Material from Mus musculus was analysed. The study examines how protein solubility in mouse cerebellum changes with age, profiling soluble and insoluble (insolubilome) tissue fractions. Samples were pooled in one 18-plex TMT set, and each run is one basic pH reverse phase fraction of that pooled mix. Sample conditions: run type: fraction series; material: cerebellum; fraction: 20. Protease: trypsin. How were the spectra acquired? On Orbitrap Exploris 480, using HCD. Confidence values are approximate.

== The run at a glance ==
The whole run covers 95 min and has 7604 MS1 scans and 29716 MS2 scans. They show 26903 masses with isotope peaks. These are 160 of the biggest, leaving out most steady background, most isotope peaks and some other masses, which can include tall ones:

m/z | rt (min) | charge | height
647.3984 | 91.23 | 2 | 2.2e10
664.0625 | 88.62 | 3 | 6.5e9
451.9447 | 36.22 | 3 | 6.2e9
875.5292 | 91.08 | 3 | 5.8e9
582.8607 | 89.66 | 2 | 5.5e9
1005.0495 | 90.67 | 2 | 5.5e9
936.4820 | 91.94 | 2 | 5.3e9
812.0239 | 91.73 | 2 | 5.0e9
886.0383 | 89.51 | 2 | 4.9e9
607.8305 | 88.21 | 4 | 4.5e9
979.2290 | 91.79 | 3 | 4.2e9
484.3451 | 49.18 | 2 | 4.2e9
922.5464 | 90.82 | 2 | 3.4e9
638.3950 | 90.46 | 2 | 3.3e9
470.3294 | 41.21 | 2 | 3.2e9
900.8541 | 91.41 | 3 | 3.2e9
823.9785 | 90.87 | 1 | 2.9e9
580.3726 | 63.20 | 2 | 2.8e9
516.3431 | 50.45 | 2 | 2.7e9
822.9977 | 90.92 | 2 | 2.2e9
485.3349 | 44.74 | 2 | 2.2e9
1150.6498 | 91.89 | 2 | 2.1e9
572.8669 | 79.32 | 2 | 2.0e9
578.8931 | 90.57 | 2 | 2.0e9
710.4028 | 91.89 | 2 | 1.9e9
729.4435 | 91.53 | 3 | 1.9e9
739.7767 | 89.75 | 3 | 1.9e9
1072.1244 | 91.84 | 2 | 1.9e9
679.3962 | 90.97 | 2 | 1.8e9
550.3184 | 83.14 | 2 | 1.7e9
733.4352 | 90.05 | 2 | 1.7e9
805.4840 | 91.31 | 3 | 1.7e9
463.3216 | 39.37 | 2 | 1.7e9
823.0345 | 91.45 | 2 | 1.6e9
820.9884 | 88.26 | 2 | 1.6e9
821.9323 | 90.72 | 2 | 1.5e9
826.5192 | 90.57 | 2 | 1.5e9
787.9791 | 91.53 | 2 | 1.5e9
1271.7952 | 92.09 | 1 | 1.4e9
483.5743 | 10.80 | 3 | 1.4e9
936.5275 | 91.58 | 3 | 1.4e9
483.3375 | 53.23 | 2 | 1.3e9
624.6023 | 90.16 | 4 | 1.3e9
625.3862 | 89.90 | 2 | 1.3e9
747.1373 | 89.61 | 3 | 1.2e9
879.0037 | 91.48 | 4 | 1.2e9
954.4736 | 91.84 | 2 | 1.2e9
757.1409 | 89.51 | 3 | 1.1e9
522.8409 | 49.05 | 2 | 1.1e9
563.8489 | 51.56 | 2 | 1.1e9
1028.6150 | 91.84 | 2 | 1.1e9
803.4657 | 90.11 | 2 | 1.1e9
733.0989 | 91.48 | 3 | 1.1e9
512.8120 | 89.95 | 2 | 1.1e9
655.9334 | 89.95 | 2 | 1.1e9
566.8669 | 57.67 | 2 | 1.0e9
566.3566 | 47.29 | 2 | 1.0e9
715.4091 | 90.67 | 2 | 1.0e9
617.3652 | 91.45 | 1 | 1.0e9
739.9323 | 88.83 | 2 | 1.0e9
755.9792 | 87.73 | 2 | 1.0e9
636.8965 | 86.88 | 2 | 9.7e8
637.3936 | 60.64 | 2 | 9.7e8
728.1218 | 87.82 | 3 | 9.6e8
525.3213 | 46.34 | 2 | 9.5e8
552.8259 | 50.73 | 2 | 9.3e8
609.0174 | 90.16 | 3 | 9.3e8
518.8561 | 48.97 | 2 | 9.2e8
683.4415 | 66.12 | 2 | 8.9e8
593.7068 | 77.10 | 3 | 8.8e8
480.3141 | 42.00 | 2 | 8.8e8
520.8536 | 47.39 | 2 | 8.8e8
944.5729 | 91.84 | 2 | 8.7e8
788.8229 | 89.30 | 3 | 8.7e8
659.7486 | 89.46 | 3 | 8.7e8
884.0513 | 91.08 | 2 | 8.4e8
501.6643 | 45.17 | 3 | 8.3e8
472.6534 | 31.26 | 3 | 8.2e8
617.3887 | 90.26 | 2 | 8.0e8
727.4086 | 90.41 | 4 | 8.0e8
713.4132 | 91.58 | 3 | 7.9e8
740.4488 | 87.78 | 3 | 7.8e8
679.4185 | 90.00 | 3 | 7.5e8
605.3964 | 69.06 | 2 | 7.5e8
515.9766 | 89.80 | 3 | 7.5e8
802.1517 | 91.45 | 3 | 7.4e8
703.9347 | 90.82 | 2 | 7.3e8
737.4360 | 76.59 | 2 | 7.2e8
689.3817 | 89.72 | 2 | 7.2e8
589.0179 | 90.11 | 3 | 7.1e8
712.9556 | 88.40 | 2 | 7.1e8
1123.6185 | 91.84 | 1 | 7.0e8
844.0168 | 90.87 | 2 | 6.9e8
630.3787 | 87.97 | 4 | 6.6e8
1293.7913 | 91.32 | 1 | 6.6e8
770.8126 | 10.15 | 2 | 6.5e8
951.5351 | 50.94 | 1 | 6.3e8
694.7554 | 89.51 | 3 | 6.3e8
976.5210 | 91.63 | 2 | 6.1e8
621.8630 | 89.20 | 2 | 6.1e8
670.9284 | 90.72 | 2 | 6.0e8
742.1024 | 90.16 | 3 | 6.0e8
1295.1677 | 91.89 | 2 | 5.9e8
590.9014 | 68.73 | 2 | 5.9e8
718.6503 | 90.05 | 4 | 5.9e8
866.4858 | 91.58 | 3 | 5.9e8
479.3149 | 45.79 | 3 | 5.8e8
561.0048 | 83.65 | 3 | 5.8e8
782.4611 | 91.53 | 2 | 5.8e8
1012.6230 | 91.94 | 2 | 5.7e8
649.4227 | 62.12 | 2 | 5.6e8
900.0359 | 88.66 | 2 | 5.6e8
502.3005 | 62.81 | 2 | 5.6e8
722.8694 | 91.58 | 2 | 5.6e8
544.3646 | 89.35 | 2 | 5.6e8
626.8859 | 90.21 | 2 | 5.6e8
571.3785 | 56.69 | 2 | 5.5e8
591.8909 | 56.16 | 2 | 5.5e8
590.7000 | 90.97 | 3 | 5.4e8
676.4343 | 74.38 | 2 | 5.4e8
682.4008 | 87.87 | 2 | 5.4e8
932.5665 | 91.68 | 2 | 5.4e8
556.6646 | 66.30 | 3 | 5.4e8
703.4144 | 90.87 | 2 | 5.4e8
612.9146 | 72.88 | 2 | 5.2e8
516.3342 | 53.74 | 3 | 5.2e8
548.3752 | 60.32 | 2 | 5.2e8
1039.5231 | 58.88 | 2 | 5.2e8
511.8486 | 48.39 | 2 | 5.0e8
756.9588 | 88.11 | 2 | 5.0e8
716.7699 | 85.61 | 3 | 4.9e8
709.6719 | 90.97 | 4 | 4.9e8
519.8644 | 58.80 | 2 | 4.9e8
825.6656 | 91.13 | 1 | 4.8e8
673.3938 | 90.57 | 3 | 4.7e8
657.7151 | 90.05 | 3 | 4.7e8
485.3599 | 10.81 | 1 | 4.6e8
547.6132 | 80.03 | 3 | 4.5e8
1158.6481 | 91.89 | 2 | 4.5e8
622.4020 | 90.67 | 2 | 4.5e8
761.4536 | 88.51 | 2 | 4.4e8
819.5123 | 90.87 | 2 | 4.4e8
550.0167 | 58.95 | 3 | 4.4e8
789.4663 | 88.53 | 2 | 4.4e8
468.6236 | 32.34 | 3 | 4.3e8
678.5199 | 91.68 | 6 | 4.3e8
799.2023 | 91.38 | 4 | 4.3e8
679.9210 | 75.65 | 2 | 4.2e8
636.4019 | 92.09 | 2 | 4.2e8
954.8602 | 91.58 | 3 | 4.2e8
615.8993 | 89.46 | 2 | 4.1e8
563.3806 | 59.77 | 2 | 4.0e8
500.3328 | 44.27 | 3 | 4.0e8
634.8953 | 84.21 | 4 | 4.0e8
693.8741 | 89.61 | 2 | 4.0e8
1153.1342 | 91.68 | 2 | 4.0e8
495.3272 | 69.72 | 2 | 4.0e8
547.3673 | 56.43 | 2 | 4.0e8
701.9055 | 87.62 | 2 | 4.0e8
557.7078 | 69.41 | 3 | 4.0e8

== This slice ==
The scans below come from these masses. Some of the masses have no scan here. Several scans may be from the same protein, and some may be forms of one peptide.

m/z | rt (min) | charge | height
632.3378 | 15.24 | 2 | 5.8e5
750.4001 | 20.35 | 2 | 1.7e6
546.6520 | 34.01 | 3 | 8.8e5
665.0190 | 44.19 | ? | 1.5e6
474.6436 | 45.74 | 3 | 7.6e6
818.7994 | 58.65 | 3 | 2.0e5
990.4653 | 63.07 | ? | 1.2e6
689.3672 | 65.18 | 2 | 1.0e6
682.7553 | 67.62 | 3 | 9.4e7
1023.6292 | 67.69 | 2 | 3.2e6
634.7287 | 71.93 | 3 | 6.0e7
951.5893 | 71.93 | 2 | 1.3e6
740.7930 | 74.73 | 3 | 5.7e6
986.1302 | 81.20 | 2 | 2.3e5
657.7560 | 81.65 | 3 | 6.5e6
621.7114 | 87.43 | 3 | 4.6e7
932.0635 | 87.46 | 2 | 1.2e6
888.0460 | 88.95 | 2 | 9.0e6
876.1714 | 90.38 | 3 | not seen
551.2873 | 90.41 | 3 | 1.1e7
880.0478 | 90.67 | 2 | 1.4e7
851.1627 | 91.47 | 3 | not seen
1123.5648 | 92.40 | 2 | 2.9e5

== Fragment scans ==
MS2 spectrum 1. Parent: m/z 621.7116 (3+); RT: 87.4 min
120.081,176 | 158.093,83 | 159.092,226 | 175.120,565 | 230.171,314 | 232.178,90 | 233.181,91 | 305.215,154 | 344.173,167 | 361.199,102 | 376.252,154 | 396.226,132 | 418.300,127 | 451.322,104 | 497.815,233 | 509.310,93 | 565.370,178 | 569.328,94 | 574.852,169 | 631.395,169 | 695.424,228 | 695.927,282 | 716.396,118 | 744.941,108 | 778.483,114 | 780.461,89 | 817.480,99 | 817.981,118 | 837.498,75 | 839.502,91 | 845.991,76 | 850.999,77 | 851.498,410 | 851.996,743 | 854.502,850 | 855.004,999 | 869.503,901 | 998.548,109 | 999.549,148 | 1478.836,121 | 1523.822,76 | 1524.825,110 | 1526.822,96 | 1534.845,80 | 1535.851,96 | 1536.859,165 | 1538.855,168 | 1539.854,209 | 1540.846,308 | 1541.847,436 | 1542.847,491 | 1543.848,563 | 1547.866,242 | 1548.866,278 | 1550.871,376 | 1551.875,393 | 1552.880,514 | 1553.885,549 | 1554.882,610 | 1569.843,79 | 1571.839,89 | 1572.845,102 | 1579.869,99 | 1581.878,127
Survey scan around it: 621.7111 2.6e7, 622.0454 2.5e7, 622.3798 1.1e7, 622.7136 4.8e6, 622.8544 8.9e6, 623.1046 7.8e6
Fragment assignments:
175.120	y1 +R
361.199	y2 +W
869.503	y7
998.548	y8 +E
376.252	b1 +(+304.21)-A
497.815	b4^2 +GK(+304.21)E
574.852	b6^2 +PG
631.395	b7^2 +L
695.424	b8^2 +Q
158.093	y1-NH3
344.173	y2-NH3
396.226	int(PGLQ)
509.310	int(PGLQI)
159.092	imm(W)
305.215	whole tag
695.927	b8^2+i
Proposed peptide: (+304.21)-AGK(+304.21)EPGLQIWR
Match confidence: secure
From: Gelsolin (Gsn, P13020)

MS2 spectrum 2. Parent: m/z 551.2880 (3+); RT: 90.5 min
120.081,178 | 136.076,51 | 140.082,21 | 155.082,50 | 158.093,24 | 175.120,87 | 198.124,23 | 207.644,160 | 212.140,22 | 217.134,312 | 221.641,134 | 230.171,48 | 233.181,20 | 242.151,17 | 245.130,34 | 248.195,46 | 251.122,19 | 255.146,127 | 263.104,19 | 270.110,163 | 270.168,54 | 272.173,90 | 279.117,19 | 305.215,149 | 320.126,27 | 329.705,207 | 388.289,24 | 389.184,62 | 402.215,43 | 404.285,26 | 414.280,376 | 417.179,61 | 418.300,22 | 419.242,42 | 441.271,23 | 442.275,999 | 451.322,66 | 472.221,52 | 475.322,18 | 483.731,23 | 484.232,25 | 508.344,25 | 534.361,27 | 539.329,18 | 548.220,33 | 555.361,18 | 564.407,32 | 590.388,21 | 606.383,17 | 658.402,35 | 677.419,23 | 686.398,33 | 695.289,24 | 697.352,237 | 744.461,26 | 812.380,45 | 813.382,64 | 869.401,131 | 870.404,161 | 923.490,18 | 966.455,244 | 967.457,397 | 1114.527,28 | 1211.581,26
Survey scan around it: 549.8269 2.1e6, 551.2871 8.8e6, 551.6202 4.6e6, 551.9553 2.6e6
Fragment assignments:
175.120	y1 +R
272.173	y2 +P
419.242	y3 +F
697.352	y5 +FM
812.380	y6 +D
869.401	y7 +G
966.455	y8 +P
483.731	y8^2
442.275	b1 +(+304.21)-H
221.641	b1^2
539.329	b2 +P
270.168	b2^2
686.398	b3 +F
158.093	y1-NH3
255.146	y2-NH3
402.215	y3-NH3
414.280	a1
658.402	a3
155.082	int(PG)
217.134	int(PF-CO)
245.130	int(PF)
251.122	int(FM-CO)
263.104	int(DF)
270.110	int(PGD)
279.117	int(FM)
320.126	int(GDF)
417.179	int(FPGD)
548.220	int(PGDFM)
695.289	int(PGDFMF)
120.081	imm(F)
305.215	whole tag
484.232	y8^2+i
Proposed peptide: (+304.21)-HPFPGDFMFPR
Match confidence: secure
From: Isoform 2 of Neural cell adhesion molecule L1-like protein (Chl1, P70232-2) (or a close relative)

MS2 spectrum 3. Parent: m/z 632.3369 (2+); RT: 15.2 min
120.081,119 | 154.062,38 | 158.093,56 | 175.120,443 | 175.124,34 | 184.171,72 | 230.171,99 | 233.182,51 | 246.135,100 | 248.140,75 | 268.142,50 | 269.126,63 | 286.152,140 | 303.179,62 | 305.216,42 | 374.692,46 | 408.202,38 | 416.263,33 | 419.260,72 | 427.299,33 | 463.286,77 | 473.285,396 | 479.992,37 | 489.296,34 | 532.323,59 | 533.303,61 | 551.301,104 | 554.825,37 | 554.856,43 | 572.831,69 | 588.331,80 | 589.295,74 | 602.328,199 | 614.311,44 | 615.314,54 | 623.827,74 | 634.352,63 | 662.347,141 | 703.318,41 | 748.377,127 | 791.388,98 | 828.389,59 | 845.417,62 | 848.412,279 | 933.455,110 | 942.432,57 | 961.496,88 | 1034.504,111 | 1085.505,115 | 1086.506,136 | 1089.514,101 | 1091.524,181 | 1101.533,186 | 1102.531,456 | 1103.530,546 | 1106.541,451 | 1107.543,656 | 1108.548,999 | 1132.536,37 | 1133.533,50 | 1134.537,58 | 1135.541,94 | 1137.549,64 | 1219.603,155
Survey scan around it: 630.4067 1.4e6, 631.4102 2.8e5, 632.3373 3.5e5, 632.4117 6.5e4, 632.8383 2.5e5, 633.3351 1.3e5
Fragment assignments:
175.120	y1 +R
303.179	y2 +Q
416.263	y3 +I
473.285	y4 +G
602.328	y5 +E
845.417	y7 +NE
419.260	b1 +(+304.21)-N
533.303	b2 +N
662.347	b3 +E
791.388	b4 +E
848.412	b5 +G
961.496	b6 +I
158.093	y1-NH3
286.152	y2-NH3
828.389	y7-NH3
634.352	a3
623.827	p-NH3^2
305.216	whole tag
Proposed peptide: (+304.21)-NNEEGIQR
Match confidence: secure
From: Glutamate receptor ionotropic, kainate 3 (Grik3, B1AS29)

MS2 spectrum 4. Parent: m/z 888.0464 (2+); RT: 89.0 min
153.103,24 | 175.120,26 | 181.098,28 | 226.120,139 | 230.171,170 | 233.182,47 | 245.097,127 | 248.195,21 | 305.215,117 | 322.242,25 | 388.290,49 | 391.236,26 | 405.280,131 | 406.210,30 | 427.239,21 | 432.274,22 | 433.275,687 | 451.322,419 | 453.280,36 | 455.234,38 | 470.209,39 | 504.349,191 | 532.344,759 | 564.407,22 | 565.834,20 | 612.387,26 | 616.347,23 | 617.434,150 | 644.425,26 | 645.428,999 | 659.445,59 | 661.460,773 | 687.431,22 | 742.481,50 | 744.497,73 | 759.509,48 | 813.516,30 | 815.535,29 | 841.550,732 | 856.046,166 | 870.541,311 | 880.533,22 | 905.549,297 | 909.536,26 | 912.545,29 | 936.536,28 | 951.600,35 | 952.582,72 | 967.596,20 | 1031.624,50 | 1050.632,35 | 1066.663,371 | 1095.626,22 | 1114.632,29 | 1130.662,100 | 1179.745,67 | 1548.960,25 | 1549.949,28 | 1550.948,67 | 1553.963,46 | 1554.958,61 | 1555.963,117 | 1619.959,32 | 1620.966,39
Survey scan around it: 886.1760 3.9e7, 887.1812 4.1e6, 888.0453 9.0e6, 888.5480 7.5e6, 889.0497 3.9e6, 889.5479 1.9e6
Fragment assignments:
451.322	y1 +K(+304.21)
564.407	y2 +I
661.460	y3 +P
905.549	y5 +PM(+15.99)
453.280	y5^2
1130.662	y7 +PQ
565.834	y7^2
433.275	b1 +(+304.21)-Q
532.344	b2 +V
645.428	b3 +L
742.481	b4 +P
870.541	b5 +Q
967.596	b6 +P
1114.632	b7 +M(+15.99)
744.497	y4-CH4SO
841.550	y5-CH4SO
1066.663	y7-CH4SO
1179.745	y8-CH4SO
1050.632	b7-CH4SO
405.280	a1
504.349	a2
617.434	a3
856.046	p-CH4SO^2
226.120	int(PQ)
245.097	int(PM(+15.99))
455.234	int(PM(+15.99)PI)
470.209	int(PQPM(+15.99))
305.215	whole tag
Proposed peptide: (+304.21)-QVLPQPM(+15.99)PIK(+304.21)
Match confidence: secure
From: Rabphilin-3A (Rph3a, P47708)

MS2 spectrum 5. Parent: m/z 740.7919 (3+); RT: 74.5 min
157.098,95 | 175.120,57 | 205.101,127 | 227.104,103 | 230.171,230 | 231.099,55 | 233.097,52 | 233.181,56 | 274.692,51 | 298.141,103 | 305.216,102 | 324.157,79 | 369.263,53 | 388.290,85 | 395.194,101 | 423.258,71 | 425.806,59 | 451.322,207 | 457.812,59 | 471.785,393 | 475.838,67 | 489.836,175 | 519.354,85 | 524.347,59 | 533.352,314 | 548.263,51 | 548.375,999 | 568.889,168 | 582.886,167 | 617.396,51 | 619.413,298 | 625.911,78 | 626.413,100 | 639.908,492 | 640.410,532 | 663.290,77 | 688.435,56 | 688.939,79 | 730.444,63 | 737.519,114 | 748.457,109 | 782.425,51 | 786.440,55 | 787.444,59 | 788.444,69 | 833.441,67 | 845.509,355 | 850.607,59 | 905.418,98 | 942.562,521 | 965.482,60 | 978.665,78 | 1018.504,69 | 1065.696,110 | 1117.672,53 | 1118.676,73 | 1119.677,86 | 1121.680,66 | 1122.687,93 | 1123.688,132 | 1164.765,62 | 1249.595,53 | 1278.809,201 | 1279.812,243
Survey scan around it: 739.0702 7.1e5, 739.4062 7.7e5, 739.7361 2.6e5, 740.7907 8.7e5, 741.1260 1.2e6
Fragment assignments:
451.322	y1 +K(+304.21)
548.375	y2 +P
274.692	y2^2
619.413	y3 +A
748.457	y4 +E
845.509	y5 +P
423.258	y5^2
942.562	y6 +P
471.785	y6^2
737.519	b1 +(+304.21)-K(+304.21)
369.263	b1^2
850.607	b2 +L
425.806	b2^2
978.665	b3 +Q
489.836	b3^2
1065.696	b4 +S
533.352	b4^2
1164.765	b5 +V
582.886	b5^2
1278.809	b6 +N
639.908	b6^2
688.435	b7^2 +P
730.444	y4-H2O
524.347	b4-H2O^2
227.104	int(PE)
298.141	int(PEA)
324.157	int(PPE)
395.194	int(PPEA)
305.216	whole tag
640.410	b6^2+i
688.939	b7^2+i
1279.812	b6+i
Proposed peptide: (+304.21)-K(+304.21)LQSVNPPEAPK(+304.21)
Match confidence: secure
From: G-patch domain and KOW motifs-containing protein (Gpkow, Q56A08)

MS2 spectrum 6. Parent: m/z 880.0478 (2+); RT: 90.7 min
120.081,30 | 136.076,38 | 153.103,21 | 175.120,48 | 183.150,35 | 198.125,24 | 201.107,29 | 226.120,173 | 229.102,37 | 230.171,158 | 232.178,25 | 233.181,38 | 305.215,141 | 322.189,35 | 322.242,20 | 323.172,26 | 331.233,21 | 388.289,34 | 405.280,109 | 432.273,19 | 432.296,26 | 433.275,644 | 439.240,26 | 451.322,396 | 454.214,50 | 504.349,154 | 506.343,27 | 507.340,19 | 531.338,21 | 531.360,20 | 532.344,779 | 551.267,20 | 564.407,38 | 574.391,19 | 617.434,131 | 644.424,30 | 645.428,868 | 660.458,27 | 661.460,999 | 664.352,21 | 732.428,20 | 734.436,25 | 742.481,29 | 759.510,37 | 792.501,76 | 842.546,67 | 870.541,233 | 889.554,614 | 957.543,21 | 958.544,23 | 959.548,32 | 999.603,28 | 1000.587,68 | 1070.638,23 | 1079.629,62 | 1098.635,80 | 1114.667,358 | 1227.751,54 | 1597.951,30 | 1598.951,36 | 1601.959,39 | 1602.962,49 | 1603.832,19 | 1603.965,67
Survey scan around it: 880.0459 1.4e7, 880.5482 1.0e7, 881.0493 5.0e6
Against scan 4, the neutral mass is about 16.00 Da lighter. Shared peaks include scan 4's b1, b2, b3, b4, b5, y1, y2 and y3. Shifted by that mass: scan 4's b7 to 1098.635, y5 to 889.554, y7 to 1114.667.
Fragment assignments:
451.322	y1 +K(+304.21)
564.407	y2 +I
661.460	y3 +P
792.501	y4 +M
889.554	y5 +P
1114.667	y7 +PQ
1227.751	y8 +L
433.275	b1 +(+304.21)-Q
532.344	b2 +V
645.428	b3 +L
742.481	b4 +P
870.541	b5 +Q
1098.635	b7 +PM
1000.587	y6-NH3
405.280	a1
504.349	a2
617.434	a3
842.546	a5
1070.638	a7
198.125	int(PQ-CO)
201.107	int(PM-CO)
226.120	int(PQ)
229.102	int(PM)
323.172	int(PQP)
439.240	int(PMPI)
454.214	int(PQPM)
551.267	int(PQPMP)
664.352	int(PQPMPI)
305.215	whole tag
Proposed peptide: (+304.21)-QVLPQPMPIK(+304.21)
Match confidence: secure
From: Rabphilin-3A (Rph3a, P47708)

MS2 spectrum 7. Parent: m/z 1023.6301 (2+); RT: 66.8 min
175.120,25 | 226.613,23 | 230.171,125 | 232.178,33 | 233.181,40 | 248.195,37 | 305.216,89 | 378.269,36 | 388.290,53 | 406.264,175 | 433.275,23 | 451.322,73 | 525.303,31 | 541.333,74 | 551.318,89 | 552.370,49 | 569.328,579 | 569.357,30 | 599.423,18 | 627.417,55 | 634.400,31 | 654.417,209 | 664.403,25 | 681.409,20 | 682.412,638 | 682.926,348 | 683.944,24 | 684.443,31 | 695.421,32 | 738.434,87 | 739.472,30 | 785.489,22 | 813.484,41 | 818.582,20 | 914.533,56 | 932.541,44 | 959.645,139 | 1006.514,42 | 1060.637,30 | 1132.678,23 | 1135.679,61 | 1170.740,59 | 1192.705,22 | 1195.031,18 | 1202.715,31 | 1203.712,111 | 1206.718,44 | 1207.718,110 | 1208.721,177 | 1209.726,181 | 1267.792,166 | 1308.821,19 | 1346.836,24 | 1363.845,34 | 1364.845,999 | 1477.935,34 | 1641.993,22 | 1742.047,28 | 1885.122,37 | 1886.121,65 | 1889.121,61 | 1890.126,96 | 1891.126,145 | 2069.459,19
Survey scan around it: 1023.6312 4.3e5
Fragment assignments:
451.322	y1 +K(+304.21)
552.370	y2 +T
681.409	y3 +E
738.434	y4 +G
1170.740	y5 +K(+304.21)
1267.792	y6 +P
634.400	y6^2
1364.845	y7 +P
682.926	y7^2
1477.935	y8 +I
739.472	y8^2
406.264	b1 +(+304.21)-T
569.328	b2 +Y
682.412	b3 +I
1308.821	b6 +PPK(+304.21)
1346.836	y7-H2O
551.318	b2-H2O
664.403	b3-H2O
378.269	a1
541.333	a2
654.417	a3
627.417	int(PPK(+304.21))
684.443	int(PPK(+304.21)G)
813.484	int(PPK(+304.21)GE)
914.533	int(PPK(+304.21)GET)
305.216	whole tag
Proposed peptide: (+304.21)-TYIPPK(+304.21)GETK(+304.21)
Match confidence: secure
From: High mobility group protein B1 (Hmgb1, P63158)

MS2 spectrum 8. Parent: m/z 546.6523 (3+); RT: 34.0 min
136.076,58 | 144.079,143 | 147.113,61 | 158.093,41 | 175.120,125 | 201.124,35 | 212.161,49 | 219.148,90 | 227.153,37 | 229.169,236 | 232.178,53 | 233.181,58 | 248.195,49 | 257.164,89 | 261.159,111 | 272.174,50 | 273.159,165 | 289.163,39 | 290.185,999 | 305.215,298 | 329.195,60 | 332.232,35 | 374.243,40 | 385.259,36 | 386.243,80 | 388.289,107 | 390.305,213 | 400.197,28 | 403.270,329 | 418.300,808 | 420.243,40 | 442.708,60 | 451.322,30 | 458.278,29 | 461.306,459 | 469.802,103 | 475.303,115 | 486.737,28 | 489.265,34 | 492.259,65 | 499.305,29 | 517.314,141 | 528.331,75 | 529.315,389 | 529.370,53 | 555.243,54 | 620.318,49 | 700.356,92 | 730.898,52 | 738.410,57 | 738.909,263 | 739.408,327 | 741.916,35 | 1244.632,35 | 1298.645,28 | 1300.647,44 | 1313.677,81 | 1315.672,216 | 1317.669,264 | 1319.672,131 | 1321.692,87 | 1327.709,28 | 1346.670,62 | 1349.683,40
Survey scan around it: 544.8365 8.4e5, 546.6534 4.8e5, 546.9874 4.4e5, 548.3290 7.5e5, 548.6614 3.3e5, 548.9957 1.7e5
Fragment assignments:
175.120	y1 +R
289.163	y3 +GG
700.356	y6 +PWQ
469.802	b3^2 +(+304.21)-NSK(+304.21)
158.093	y1-NH3
400.197	y4-NH3
489.265	b2-NH3
305.215	whole tag
Proposed peptide: (+304.21)-NSK(+304.21)PWQGGR
Match confidence: probable
From: Glutamate receptor ionotropic, delta-2 (Grid2, Q61625)

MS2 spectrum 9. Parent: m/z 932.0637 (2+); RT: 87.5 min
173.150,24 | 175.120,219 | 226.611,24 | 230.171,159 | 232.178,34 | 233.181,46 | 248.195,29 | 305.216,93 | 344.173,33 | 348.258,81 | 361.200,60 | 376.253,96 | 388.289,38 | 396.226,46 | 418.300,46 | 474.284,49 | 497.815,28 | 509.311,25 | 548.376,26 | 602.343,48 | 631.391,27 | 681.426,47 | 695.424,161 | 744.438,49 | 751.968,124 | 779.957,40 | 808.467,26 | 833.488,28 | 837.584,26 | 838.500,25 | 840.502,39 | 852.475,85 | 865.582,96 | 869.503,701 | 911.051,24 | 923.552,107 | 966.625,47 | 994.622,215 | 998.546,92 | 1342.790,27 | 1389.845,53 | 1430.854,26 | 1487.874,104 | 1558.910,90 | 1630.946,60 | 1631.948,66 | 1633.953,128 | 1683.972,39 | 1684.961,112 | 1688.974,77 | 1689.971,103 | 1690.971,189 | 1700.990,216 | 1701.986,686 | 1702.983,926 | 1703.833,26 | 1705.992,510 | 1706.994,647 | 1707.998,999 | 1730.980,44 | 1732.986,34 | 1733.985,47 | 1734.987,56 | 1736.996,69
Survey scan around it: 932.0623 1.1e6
The same neutral mass as scan 1, at another charge and at about the same time. Recurring here: that scan's b1, b7^2, b8^2, y1, y2, y7 and y8.
Fragment assignments:
175.120	y1 +R
361.200	y2 +W
474.284	y3 +I
602.343	y4 +Q
869.503	y7 +PGL
998.546	y8 +E
1430.854	y9 +K(+304.21)
1487.874	y10 +G
744.438	y10^2
376.253	b1 +(+304.21)-A
865.582	b3 +GK(+304.21)
994.622	b4 +E
631.391	b7^2 +PGL
1389.845	b8 +Q
695.424	b8^2
751.968	b9^2 +I
344.173	y2-NH3
852.475	y7-NH3
348.258	a1
837.584	a3
966.625	a4
923.552	p-NH3^2
396.226	int(PGLQ)
509.311	int(PGLQI)
305.216	whole tag
Proposed peptide: (+304.21)-AGK(+304.21)EPGLQIWR
Match confidence: secure
From: Gelsolin (Gsn, P13020)

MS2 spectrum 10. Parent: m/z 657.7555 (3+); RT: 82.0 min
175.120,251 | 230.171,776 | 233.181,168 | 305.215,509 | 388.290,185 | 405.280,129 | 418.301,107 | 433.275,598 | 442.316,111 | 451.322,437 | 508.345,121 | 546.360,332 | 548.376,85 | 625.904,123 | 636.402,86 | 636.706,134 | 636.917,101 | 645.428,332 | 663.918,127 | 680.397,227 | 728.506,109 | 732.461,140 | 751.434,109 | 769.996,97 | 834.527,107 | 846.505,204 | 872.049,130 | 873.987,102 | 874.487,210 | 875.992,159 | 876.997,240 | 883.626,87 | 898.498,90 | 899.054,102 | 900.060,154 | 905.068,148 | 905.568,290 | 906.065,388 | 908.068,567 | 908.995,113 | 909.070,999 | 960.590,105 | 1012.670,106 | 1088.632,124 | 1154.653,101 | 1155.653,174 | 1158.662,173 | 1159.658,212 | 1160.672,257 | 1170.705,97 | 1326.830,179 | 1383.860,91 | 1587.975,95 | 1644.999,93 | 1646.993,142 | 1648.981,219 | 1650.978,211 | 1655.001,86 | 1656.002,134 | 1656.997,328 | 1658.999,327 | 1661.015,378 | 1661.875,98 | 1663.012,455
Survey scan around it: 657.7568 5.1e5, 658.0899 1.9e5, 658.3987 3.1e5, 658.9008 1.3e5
Fragment assignments:
451.322	y1 +K(+304.21)
883.626	y2 +K(+304.21)
442.316	y2^2
1012.670	y3 +E
1326.830	y6 +SNL
663.918	y6^2
769.996	y8^2 +IV
433.275	b1 +(+304.21)-Q
546.360	b2 +I
645.428	b3 +V
732.461	b4 +S
846.505	b5 +N
1088.632	b7 +LE
405.280	a1
305.215	whole tag
Proposed peptide: (+304.21)-QIVSNLEK(+304.21)K(+304.21)
Match confidence: uncertain
Other candidates: (+304.21)-QLVSNLEK(+304.21)K(+304.21) (uncertain)
The sequence fits with Ile and with Leu.
From: Myosin-10 (Myh10, Q61879) (or a close relative)

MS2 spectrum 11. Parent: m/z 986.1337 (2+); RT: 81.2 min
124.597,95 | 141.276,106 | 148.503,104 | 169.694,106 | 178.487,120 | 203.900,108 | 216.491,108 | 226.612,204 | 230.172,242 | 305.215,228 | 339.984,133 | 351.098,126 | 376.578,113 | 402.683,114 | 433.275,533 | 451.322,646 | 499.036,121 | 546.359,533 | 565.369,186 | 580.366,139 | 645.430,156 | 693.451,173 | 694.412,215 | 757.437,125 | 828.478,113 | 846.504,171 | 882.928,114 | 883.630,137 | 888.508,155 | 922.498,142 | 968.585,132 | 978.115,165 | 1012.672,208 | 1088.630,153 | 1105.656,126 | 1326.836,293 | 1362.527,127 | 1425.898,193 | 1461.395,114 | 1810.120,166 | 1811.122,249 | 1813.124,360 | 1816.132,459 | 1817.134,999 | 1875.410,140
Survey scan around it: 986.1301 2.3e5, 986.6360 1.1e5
Fragment assignments:
451.322	y1 +K(+304.21)
883.630	y2 +K(+304.21)
1012.672	y3 +E
1326.836	y6 +SNL
1425.898	y7 +V
433.275	b1 +(+304.21)-Q
546.359	b2 +I
645.430	b3 +V
846.504	b5 +SN
1088.630	b7 +LE
305.215	whole tag
Proposed peptide: (+304.21)-QIVSNLEK(+304.21)K(+304.21)
Match confidence: uncertain
Other candidates: (+304.21)-QLVSNLEK(+304.21)K(+304.21) (uncertain)
The sequence fits with Ile and with Leu.
From: Myosin-10 (Myh10, Q61879) (or a close relative)

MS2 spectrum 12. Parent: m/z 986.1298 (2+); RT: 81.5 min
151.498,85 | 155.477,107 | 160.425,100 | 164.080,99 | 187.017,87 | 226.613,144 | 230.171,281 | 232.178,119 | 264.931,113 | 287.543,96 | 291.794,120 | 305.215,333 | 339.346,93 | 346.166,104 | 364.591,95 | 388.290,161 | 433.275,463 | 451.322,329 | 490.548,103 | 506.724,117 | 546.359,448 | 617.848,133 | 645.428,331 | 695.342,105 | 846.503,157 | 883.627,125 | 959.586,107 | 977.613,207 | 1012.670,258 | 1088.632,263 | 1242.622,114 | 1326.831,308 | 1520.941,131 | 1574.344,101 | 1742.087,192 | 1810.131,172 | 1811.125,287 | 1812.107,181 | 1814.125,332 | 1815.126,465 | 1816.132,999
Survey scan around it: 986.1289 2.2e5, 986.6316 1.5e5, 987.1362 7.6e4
Fragment assignments:
451.322	y1 +K(+304.21)
883.627	y2 +K(+304.21)
1012.670	y3 +E
1326.831	y6 +SNL
433.275	b1 +(+304.21)-Q
546.359	b2 +I
645.428	b3 +V
846.503	b5 +SN
959.586	b6 +L
1088.632	b7 +E
1520.941	b8 +K(+304.21)
977.613	p-NH3^2
305.215	whole tag
Proposed peptide: (+304.21)-QIVSNLEK(+304.21)K(+304.21)
Match confidence: uncertain
Other candidates: (+304.21)-QLVSNLEK(+304.21)K(+304.21) (uncertain)
The sequence fits with Ile and with Leu.
From: Myosin-10 (Myh10, Q61879) (or a close relative)

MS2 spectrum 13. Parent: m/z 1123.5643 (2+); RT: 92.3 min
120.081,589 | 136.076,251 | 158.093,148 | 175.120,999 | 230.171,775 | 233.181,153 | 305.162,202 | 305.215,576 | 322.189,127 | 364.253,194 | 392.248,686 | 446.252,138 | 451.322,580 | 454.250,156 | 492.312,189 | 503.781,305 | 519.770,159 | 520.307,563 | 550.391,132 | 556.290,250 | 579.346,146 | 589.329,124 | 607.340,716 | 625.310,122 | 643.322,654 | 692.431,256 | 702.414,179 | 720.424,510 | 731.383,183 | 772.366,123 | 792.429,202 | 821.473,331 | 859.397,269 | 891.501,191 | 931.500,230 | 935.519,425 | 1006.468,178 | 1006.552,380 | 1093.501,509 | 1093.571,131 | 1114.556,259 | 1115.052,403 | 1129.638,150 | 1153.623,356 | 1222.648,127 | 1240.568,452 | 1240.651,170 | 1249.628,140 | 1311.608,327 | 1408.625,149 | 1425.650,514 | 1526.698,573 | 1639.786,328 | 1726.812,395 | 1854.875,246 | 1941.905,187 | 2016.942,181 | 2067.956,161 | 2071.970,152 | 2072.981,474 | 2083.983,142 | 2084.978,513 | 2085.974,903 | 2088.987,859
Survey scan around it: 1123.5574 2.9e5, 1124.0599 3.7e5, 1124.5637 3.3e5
Fragment assignments:
175.120	y1 +R
322.189	y2 +F
556.290	y4 +SF
643.322	y5 +S
772.366	y6 +E
859.397	y7 +S
1006.468	y8 +F
1093.501	y9 +S
1240.568	y10 +F
1311.608	y11 +A
1425.650	y12 +N
1526.698	y13 +T
1639.786	y14 +L
1726.812	y15 +S
1854.875	y16 +Q
392.248	b1 +(+304.21)-S
520.307	b2 +Q
607.340	b3 +S
720.424	b4 +L
821.473	b5 +T
935.519	b6 +N
1006.552	b7 +A
1153.623	b8 +F
1240.651	b9 +S
158.093	y1-NH3
305.162	y2-NH3
625.310	y5-H2O
1408.625	y12-NH3
589.329	b3-H2O
702.414	b4-H2O
1222.648	b9-H2O
364.253	a1
492.312	a2
579.346	a3
692.431	a4
1114.556	p-H2O^2
1115.052	p-NH3^2
120.081	imm(F)
305.215	whole tag
Proposed peptide: (+304.21)-SQSLTNAFSFSESSFFR
Match confidence: secure
From: Synapsin-2 (Syn2, Q64332)

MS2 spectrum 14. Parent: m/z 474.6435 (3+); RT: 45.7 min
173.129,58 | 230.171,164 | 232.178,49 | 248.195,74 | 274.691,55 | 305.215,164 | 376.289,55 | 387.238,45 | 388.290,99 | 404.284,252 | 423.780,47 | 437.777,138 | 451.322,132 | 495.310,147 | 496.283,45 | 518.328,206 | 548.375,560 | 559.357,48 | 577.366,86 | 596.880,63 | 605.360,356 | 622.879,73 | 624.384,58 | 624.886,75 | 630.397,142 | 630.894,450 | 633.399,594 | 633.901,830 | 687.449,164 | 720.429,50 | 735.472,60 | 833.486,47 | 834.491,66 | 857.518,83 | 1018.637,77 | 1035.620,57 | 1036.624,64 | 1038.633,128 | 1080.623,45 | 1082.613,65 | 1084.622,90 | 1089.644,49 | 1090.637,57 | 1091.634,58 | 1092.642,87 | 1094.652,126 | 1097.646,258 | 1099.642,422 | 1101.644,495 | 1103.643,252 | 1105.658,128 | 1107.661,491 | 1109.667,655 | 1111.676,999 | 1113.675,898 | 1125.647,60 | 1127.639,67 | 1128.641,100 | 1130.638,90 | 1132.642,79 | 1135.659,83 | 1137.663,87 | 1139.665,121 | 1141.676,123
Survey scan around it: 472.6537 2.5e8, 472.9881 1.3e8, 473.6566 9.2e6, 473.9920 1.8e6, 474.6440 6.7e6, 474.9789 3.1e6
Fragment assignments:
451.322	y1 +K(+304.21)
548.375	y2 +P
274.691	y2^2
1018.637	y6
404.284	b1 +(+304.21)-V
518.328	b2 +N
605.360	b3 +S
437.777	b5^2 +IR
687.449	y3-NH3
857.518	b5-NH3
376.289	a1
577.366	a3
305.215	whole tag
Proposed peptide: (+304.21)-VNSIRPK(+304.21)
Match confidence: probable
From: G-patch domain and KOW motifs-containing protein (Gpkow, Q56A08)

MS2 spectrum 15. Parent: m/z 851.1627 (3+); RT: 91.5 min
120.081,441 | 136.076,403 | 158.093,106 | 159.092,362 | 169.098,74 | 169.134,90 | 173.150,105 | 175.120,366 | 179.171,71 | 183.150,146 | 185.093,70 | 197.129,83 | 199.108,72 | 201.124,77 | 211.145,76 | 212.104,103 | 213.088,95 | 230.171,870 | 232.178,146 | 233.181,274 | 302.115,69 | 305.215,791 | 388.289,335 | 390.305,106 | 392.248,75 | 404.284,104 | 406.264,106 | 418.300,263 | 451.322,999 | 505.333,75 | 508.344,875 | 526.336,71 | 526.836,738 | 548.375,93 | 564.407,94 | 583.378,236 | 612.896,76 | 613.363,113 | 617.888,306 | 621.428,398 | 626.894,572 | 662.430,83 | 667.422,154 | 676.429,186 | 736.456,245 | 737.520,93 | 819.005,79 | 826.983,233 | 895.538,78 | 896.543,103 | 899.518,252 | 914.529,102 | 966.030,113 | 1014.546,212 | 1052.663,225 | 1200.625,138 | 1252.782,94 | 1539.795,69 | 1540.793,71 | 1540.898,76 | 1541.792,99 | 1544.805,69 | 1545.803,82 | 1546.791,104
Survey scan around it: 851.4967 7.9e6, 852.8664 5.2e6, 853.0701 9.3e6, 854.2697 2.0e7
Fragment assignments:
451.322	y1 +K(+304.21)
508.344	y2 +G
621.428	y3 +I
736.456	y4 +D
899.518	y5 +Y
1014.546	y6 +D
1200.625	y7 +W
737.520	b1 +(+304.21)-K(+304.21)
1052.663	b4 +SLD
526.836	b4^2
583.378	b5^2 +I
1252.782	b6 +S
626.894	b6^2
676.429	b7^2 +V
826.983	b9^2 +WD
966.030	b11^2 +YD
617.888	b6-H2O^2
667.422	b7-H2O^2
201.124	int(SL)
302.115	int(WD)
136.076	imm(Y)
159.092	imm(W)
305.215	whole tag
Proposed peptide: (+304.21)-K(+304.21)SLDISVWDYDIGK(+304.21)
Match confidence: secure
From: Rabphilin-3A (Rph3a, P47708)

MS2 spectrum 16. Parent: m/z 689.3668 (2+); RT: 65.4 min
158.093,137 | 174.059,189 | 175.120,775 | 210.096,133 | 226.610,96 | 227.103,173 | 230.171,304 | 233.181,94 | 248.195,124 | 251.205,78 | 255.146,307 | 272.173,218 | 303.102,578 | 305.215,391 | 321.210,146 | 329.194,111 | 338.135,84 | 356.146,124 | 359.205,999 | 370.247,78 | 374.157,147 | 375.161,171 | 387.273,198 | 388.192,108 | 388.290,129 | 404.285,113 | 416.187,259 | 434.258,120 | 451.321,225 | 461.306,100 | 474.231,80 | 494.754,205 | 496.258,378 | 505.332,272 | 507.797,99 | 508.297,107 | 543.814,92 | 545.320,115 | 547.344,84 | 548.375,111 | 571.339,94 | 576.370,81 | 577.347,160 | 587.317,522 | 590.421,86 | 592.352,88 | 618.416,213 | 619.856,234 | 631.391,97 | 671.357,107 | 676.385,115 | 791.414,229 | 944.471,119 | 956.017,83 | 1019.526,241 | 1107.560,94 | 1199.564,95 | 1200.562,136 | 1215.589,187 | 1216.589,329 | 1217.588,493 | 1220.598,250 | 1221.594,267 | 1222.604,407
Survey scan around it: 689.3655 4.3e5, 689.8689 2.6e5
Fragment assignments:
175.120	y1 +R
272.173	y2 +P
359.205	y3 +S
474.231	y4 +D
587.317	y5 +L
944.471	y8 +LED
434.258	b1 +(+304.21)-E
547.344	b2 +L
676.385	b3 +E
791.414	b4 +D
1019.526	b6 +LD
158.093	y1-NH3
255.146	y2-NH3
305.215	whole tag
Proposed peptide: (+304.21)-ELEDLDSPR
Match confidence: secure
From: Rab11 family-interacting protein 3 (Rab11fip3, Q8CHD8)

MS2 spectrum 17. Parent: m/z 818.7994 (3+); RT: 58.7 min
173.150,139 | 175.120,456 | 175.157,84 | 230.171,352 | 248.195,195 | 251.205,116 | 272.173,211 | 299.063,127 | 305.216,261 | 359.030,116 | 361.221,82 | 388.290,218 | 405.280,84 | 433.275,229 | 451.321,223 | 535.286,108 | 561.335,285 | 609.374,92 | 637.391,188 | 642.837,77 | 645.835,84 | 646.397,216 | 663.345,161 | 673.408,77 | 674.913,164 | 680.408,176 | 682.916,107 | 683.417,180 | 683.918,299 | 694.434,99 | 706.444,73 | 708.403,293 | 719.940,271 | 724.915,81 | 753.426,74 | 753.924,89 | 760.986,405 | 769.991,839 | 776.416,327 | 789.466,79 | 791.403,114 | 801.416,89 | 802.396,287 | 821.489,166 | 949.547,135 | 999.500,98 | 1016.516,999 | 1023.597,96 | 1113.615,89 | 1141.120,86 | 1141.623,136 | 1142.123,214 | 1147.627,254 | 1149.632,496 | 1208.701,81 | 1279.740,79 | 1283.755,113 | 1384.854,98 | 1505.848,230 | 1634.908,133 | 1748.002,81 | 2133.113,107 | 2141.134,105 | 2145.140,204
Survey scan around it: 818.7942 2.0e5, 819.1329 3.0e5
Fragment assignments:
175.120	y1 +R
361.221	y3 +SV
535.286	y5 +SS
663.345	y6 +Q
791.403	y7 +Q
1016.516	y9 +PQ
724.915	y10^2 +K(+304.21)
1505.848	y11 +G
753.426	y11^2
433.275	b1 +(+304.21)-Q
561.335	b2 +Q
708.403	b3 +F
821.489	b4 +L
949.547	b5 +Q
719.940	b7^2 +GK(+304.21)
405.280	a1
680.408	a3
305.216	whole tag
753.924	y11^2+i
Proposed peptide: (+304.21)-QQFLQGK(+304.21)PQQQSSSVR
Match confidence: secure
From: Serine/threonine-protein kinase WNK3 (Wnk3, Q80XP9)

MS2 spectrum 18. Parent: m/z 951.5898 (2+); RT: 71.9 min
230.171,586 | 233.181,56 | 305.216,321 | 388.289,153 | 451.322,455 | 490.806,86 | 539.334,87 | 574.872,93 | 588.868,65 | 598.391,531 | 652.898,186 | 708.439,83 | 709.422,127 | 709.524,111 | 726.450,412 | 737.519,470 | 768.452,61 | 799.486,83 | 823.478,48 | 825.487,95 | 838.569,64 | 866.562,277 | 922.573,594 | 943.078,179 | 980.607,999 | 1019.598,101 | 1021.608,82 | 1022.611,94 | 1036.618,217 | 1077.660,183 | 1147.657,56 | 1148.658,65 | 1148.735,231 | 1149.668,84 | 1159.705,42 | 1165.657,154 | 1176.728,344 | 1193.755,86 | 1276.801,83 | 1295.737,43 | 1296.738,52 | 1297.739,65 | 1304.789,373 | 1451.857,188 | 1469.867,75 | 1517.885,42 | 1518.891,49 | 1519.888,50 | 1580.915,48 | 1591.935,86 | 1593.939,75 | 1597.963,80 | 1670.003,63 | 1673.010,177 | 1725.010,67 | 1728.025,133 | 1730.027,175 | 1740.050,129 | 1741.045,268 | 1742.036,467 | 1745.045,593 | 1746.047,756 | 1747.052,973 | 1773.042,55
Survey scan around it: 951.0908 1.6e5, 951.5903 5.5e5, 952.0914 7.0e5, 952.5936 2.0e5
Fragment assignments:
451.322	y1 +K(+304.21)
598.391	y2 +F
726.450	y3 +Q
922.573	y5 +PV
1036.618	y6 +N
1165.657	y7 +E
737.519	b1 +(+304.21)-K(+304.21)
866.562	b2 +E
980.607	b3 +N
1077.660	b4 +P
539.334	b4^2
1176.728	b5 +V
588.868	b5^2
1304.789	b6 +Q
652.898	b6^2
1451.857	b7 +F
708.439	y3-H2O
709.422	y3-NH3
1019.598	y6-NH3
1147.657	y7-H2O
1159.705	b5-NH3
709.524	a1
838.569	a2
1148.735	a5
1276.801	a6
943.078	p-NH3^2
305.216	whole tag
1148.658	y7-H2O+i
1149.668	y7-H2O+2i
Proposed peptide: (+304.21)-K(+304.21)ENPVQFK(+304.21)
Match confidence: secure
From: Ezrin (Ezr, P26040)

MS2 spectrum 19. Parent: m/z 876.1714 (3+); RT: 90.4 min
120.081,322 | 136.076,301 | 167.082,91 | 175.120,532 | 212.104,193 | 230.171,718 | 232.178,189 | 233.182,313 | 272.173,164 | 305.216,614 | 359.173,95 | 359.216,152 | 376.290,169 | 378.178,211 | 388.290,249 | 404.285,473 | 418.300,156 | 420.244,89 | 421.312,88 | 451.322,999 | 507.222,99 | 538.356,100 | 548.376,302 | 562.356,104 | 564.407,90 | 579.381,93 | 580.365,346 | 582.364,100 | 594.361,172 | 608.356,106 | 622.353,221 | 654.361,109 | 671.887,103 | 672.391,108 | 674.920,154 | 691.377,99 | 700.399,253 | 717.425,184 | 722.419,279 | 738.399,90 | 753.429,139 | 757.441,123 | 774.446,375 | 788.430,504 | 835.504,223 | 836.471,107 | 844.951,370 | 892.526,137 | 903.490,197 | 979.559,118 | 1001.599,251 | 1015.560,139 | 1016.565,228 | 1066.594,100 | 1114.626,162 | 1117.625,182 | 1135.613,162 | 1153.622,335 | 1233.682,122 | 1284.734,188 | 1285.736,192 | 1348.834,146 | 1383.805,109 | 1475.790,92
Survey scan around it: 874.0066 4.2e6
Fragment assignments:
175.120	y1 +R
691.377	y7
788.430	y8 +P
1015.560	y10 +NI
1114.626	y11 +V
1284.734	y13 +GL
1383.805	y14 +V
420.244	b1 +(+304.21)-D
622.353	b5^2
671.887	b6^2 +V
700.399	b7^2 +G
136.076	imm(Y)
305.216	whole tag
672.391	b6^2+i
1285.736	y13+i
Proposed peptide: (+304.21)-DK(+304.21)NNYVGLVNIPTASVTGR
Match confidence: secure
From: RAS protein activator like 2 (Rasal2, E9PW37)
Another precursor seems to contribute: (+304.21)-VWQLGSSSPNFTLEGHEK(+304.21), charge 3, m/z 875.47; its peaks: y1 451.322, y2 580.365, y3 717.425, y4 774.446, y5 903.490, y7 1117.625, y10 1475.790

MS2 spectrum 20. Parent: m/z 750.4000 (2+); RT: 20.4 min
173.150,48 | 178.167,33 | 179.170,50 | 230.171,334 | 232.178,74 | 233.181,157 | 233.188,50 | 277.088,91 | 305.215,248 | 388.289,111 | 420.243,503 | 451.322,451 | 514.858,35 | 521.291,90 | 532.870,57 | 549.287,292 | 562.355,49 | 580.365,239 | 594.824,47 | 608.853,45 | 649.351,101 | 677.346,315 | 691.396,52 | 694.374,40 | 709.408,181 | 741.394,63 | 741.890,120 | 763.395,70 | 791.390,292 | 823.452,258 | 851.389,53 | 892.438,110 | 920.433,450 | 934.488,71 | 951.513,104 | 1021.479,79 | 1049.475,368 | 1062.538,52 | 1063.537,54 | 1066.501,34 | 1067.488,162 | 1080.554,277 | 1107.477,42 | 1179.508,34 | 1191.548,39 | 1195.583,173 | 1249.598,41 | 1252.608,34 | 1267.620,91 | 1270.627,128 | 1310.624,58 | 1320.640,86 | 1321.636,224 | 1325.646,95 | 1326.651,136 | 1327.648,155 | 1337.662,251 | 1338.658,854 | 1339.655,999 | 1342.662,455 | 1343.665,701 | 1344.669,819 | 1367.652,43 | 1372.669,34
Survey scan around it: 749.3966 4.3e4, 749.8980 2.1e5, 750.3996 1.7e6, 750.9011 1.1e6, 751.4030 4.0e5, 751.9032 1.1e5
Fragment assignments:
451.322	y1 +K(+304.21)
580.365	y2 +E
709.408	y3 +E
823.452	y4 +N
951.513	y5 +Q
1080.554	y6 +E
420.243	b1 +(+304.21)-D
549.287	b2 +E
677.346	b3 +Q
791.390	b4 +N
920.433	b5 +E
1049.475	b6 +E
562.355	y2-H2O
691.396	y3-H2O
934.488	y5-NH3
1062.538	y6-H2O
1063.537	y6-NH3
521.291	a2
649.351	a3
763.395	a4
892.438	a5
1021.479	a6
741.394	p-H2O^2
741.890	p-NH3^2
305.215	whole tag
Proposed peptide: (+304.21)-DEQNEEK(+304.21)
Match confidence: secure
From: Myosin-10 (Myh10, Q61879) (or a close relative)

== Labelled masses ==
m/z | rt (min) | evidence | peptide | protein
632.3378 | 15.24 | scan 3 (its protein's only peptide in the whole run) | (+304.21)-NNEEGIQR | Grik3 (rests on one peptide)
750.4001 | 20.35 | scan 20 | (+304.21)-DEQNEEK(+304.21) | Myh10 (or a close relative)
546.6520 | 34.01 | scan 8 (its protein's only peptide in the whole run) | (+304.21)-NSK(+304.21)PWQGGR | Grid2 (rests on one peptide)
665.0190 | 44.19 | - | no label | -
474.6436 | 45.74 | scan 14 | (+304.21)-VNSIRPK(+304.21) | Gpkow
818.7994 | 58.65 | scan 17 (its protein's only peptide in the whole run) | (+304.21)-QQFLQGK(+304.21)PQQQSSSVR | Wnk3 (rests on one peptide)
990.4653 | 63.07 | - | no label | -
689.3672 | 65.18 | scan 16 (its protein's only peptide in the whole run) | (+304.21)-ELEDLDSPR | Rab11fip3 (rests on one peptide)
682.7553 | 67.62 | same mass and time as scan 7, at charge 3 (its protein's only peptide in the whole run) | (+304.21)-TYIPPK(+304.21)GETK(+304.21) | Hmgb1 (rests on one peptide)
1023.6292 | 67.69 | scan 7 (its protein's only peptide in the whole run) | (+304.21)-TYIPPK(+304.21)GETK(+304.21) | Hmgb1 (rests on one peptide)
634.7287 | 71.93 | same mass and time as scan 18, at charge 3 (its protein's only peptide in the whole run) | (+304.21)-K(+304.21)ENPVQFK(+304.21) | Ezr (rests on one peptide)
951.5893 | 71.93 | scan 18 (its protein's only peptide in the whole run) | (+304.21)-K(+304.21)ENPVQFK(+304.21) | Ezr (rests on one peptide)
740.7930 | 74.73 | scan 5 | (+304.21)-K(+304.21)LQSVNPPEAPK(+304.21) | Gpkow
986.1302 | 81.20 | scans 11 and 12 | (+304.21)-QIVSNLEK(+304.21)K(+304.21) (I or L uncertain) | Myh10 (or a close relative)
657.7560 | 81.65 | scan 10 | (+304.21)-QIVSNLEK(+304.21)K(+304.21) (I or L uncertain) | Myh10 (or a close relative)
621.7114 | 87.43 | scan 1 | (+304.21)-AGK(+304.21)EPGLQIWR | Gsn
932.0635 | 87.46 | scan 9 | (+304.21)-AGK(+304.21)EPGLQIWR | Gsn
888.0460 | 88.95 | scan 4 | (+304.21)-QVLPQPM(+15.99)PIK(+304.21) | Rph3a
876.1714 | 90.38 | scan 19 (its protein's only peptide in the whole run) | (+304.21)-DK(+304.21)NNYVGLVNIPTASVTGR | Rasal2 (rests on one peptide)
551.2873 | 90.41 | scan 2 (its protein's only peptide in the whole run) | (+304.21)-HPFPGDFMFPR | Chl1 (or a close relative) (rests on one peptide)
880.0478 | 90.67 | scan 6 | (+304.21)-QVLPQPMPIK(+304.21) | Rph3a
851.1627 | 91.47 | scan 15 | (+304.21)-K(+304.21)SLDISVWDYDIGK(+304.21) | Rph3a
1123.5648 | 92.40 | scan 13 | (+304.21)-SQSLTNAFSFSESSFFR | Syn2

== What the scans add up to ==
- Scans 4, 6 and 15: 2 peptides of Rabphilin-3A (Rph3a, P47708). These scans cover residues 161-170 and 620-633 of its 681 residues.
- Scans 5 and 14: 2 peptides of G-patch domain and KOW motifs-containing protein (Gpkow, Q56A08). These scans cover residues 54-65 and 195-201 of its 488 residues.
- Scans 10, 11, 12 and 20: 2 peptides of Myosin-10 (Myh10, Q61879). These scans cover residues 1441-1449 and 1584-1590 of its 1976 residues. Each could also come from a close relative.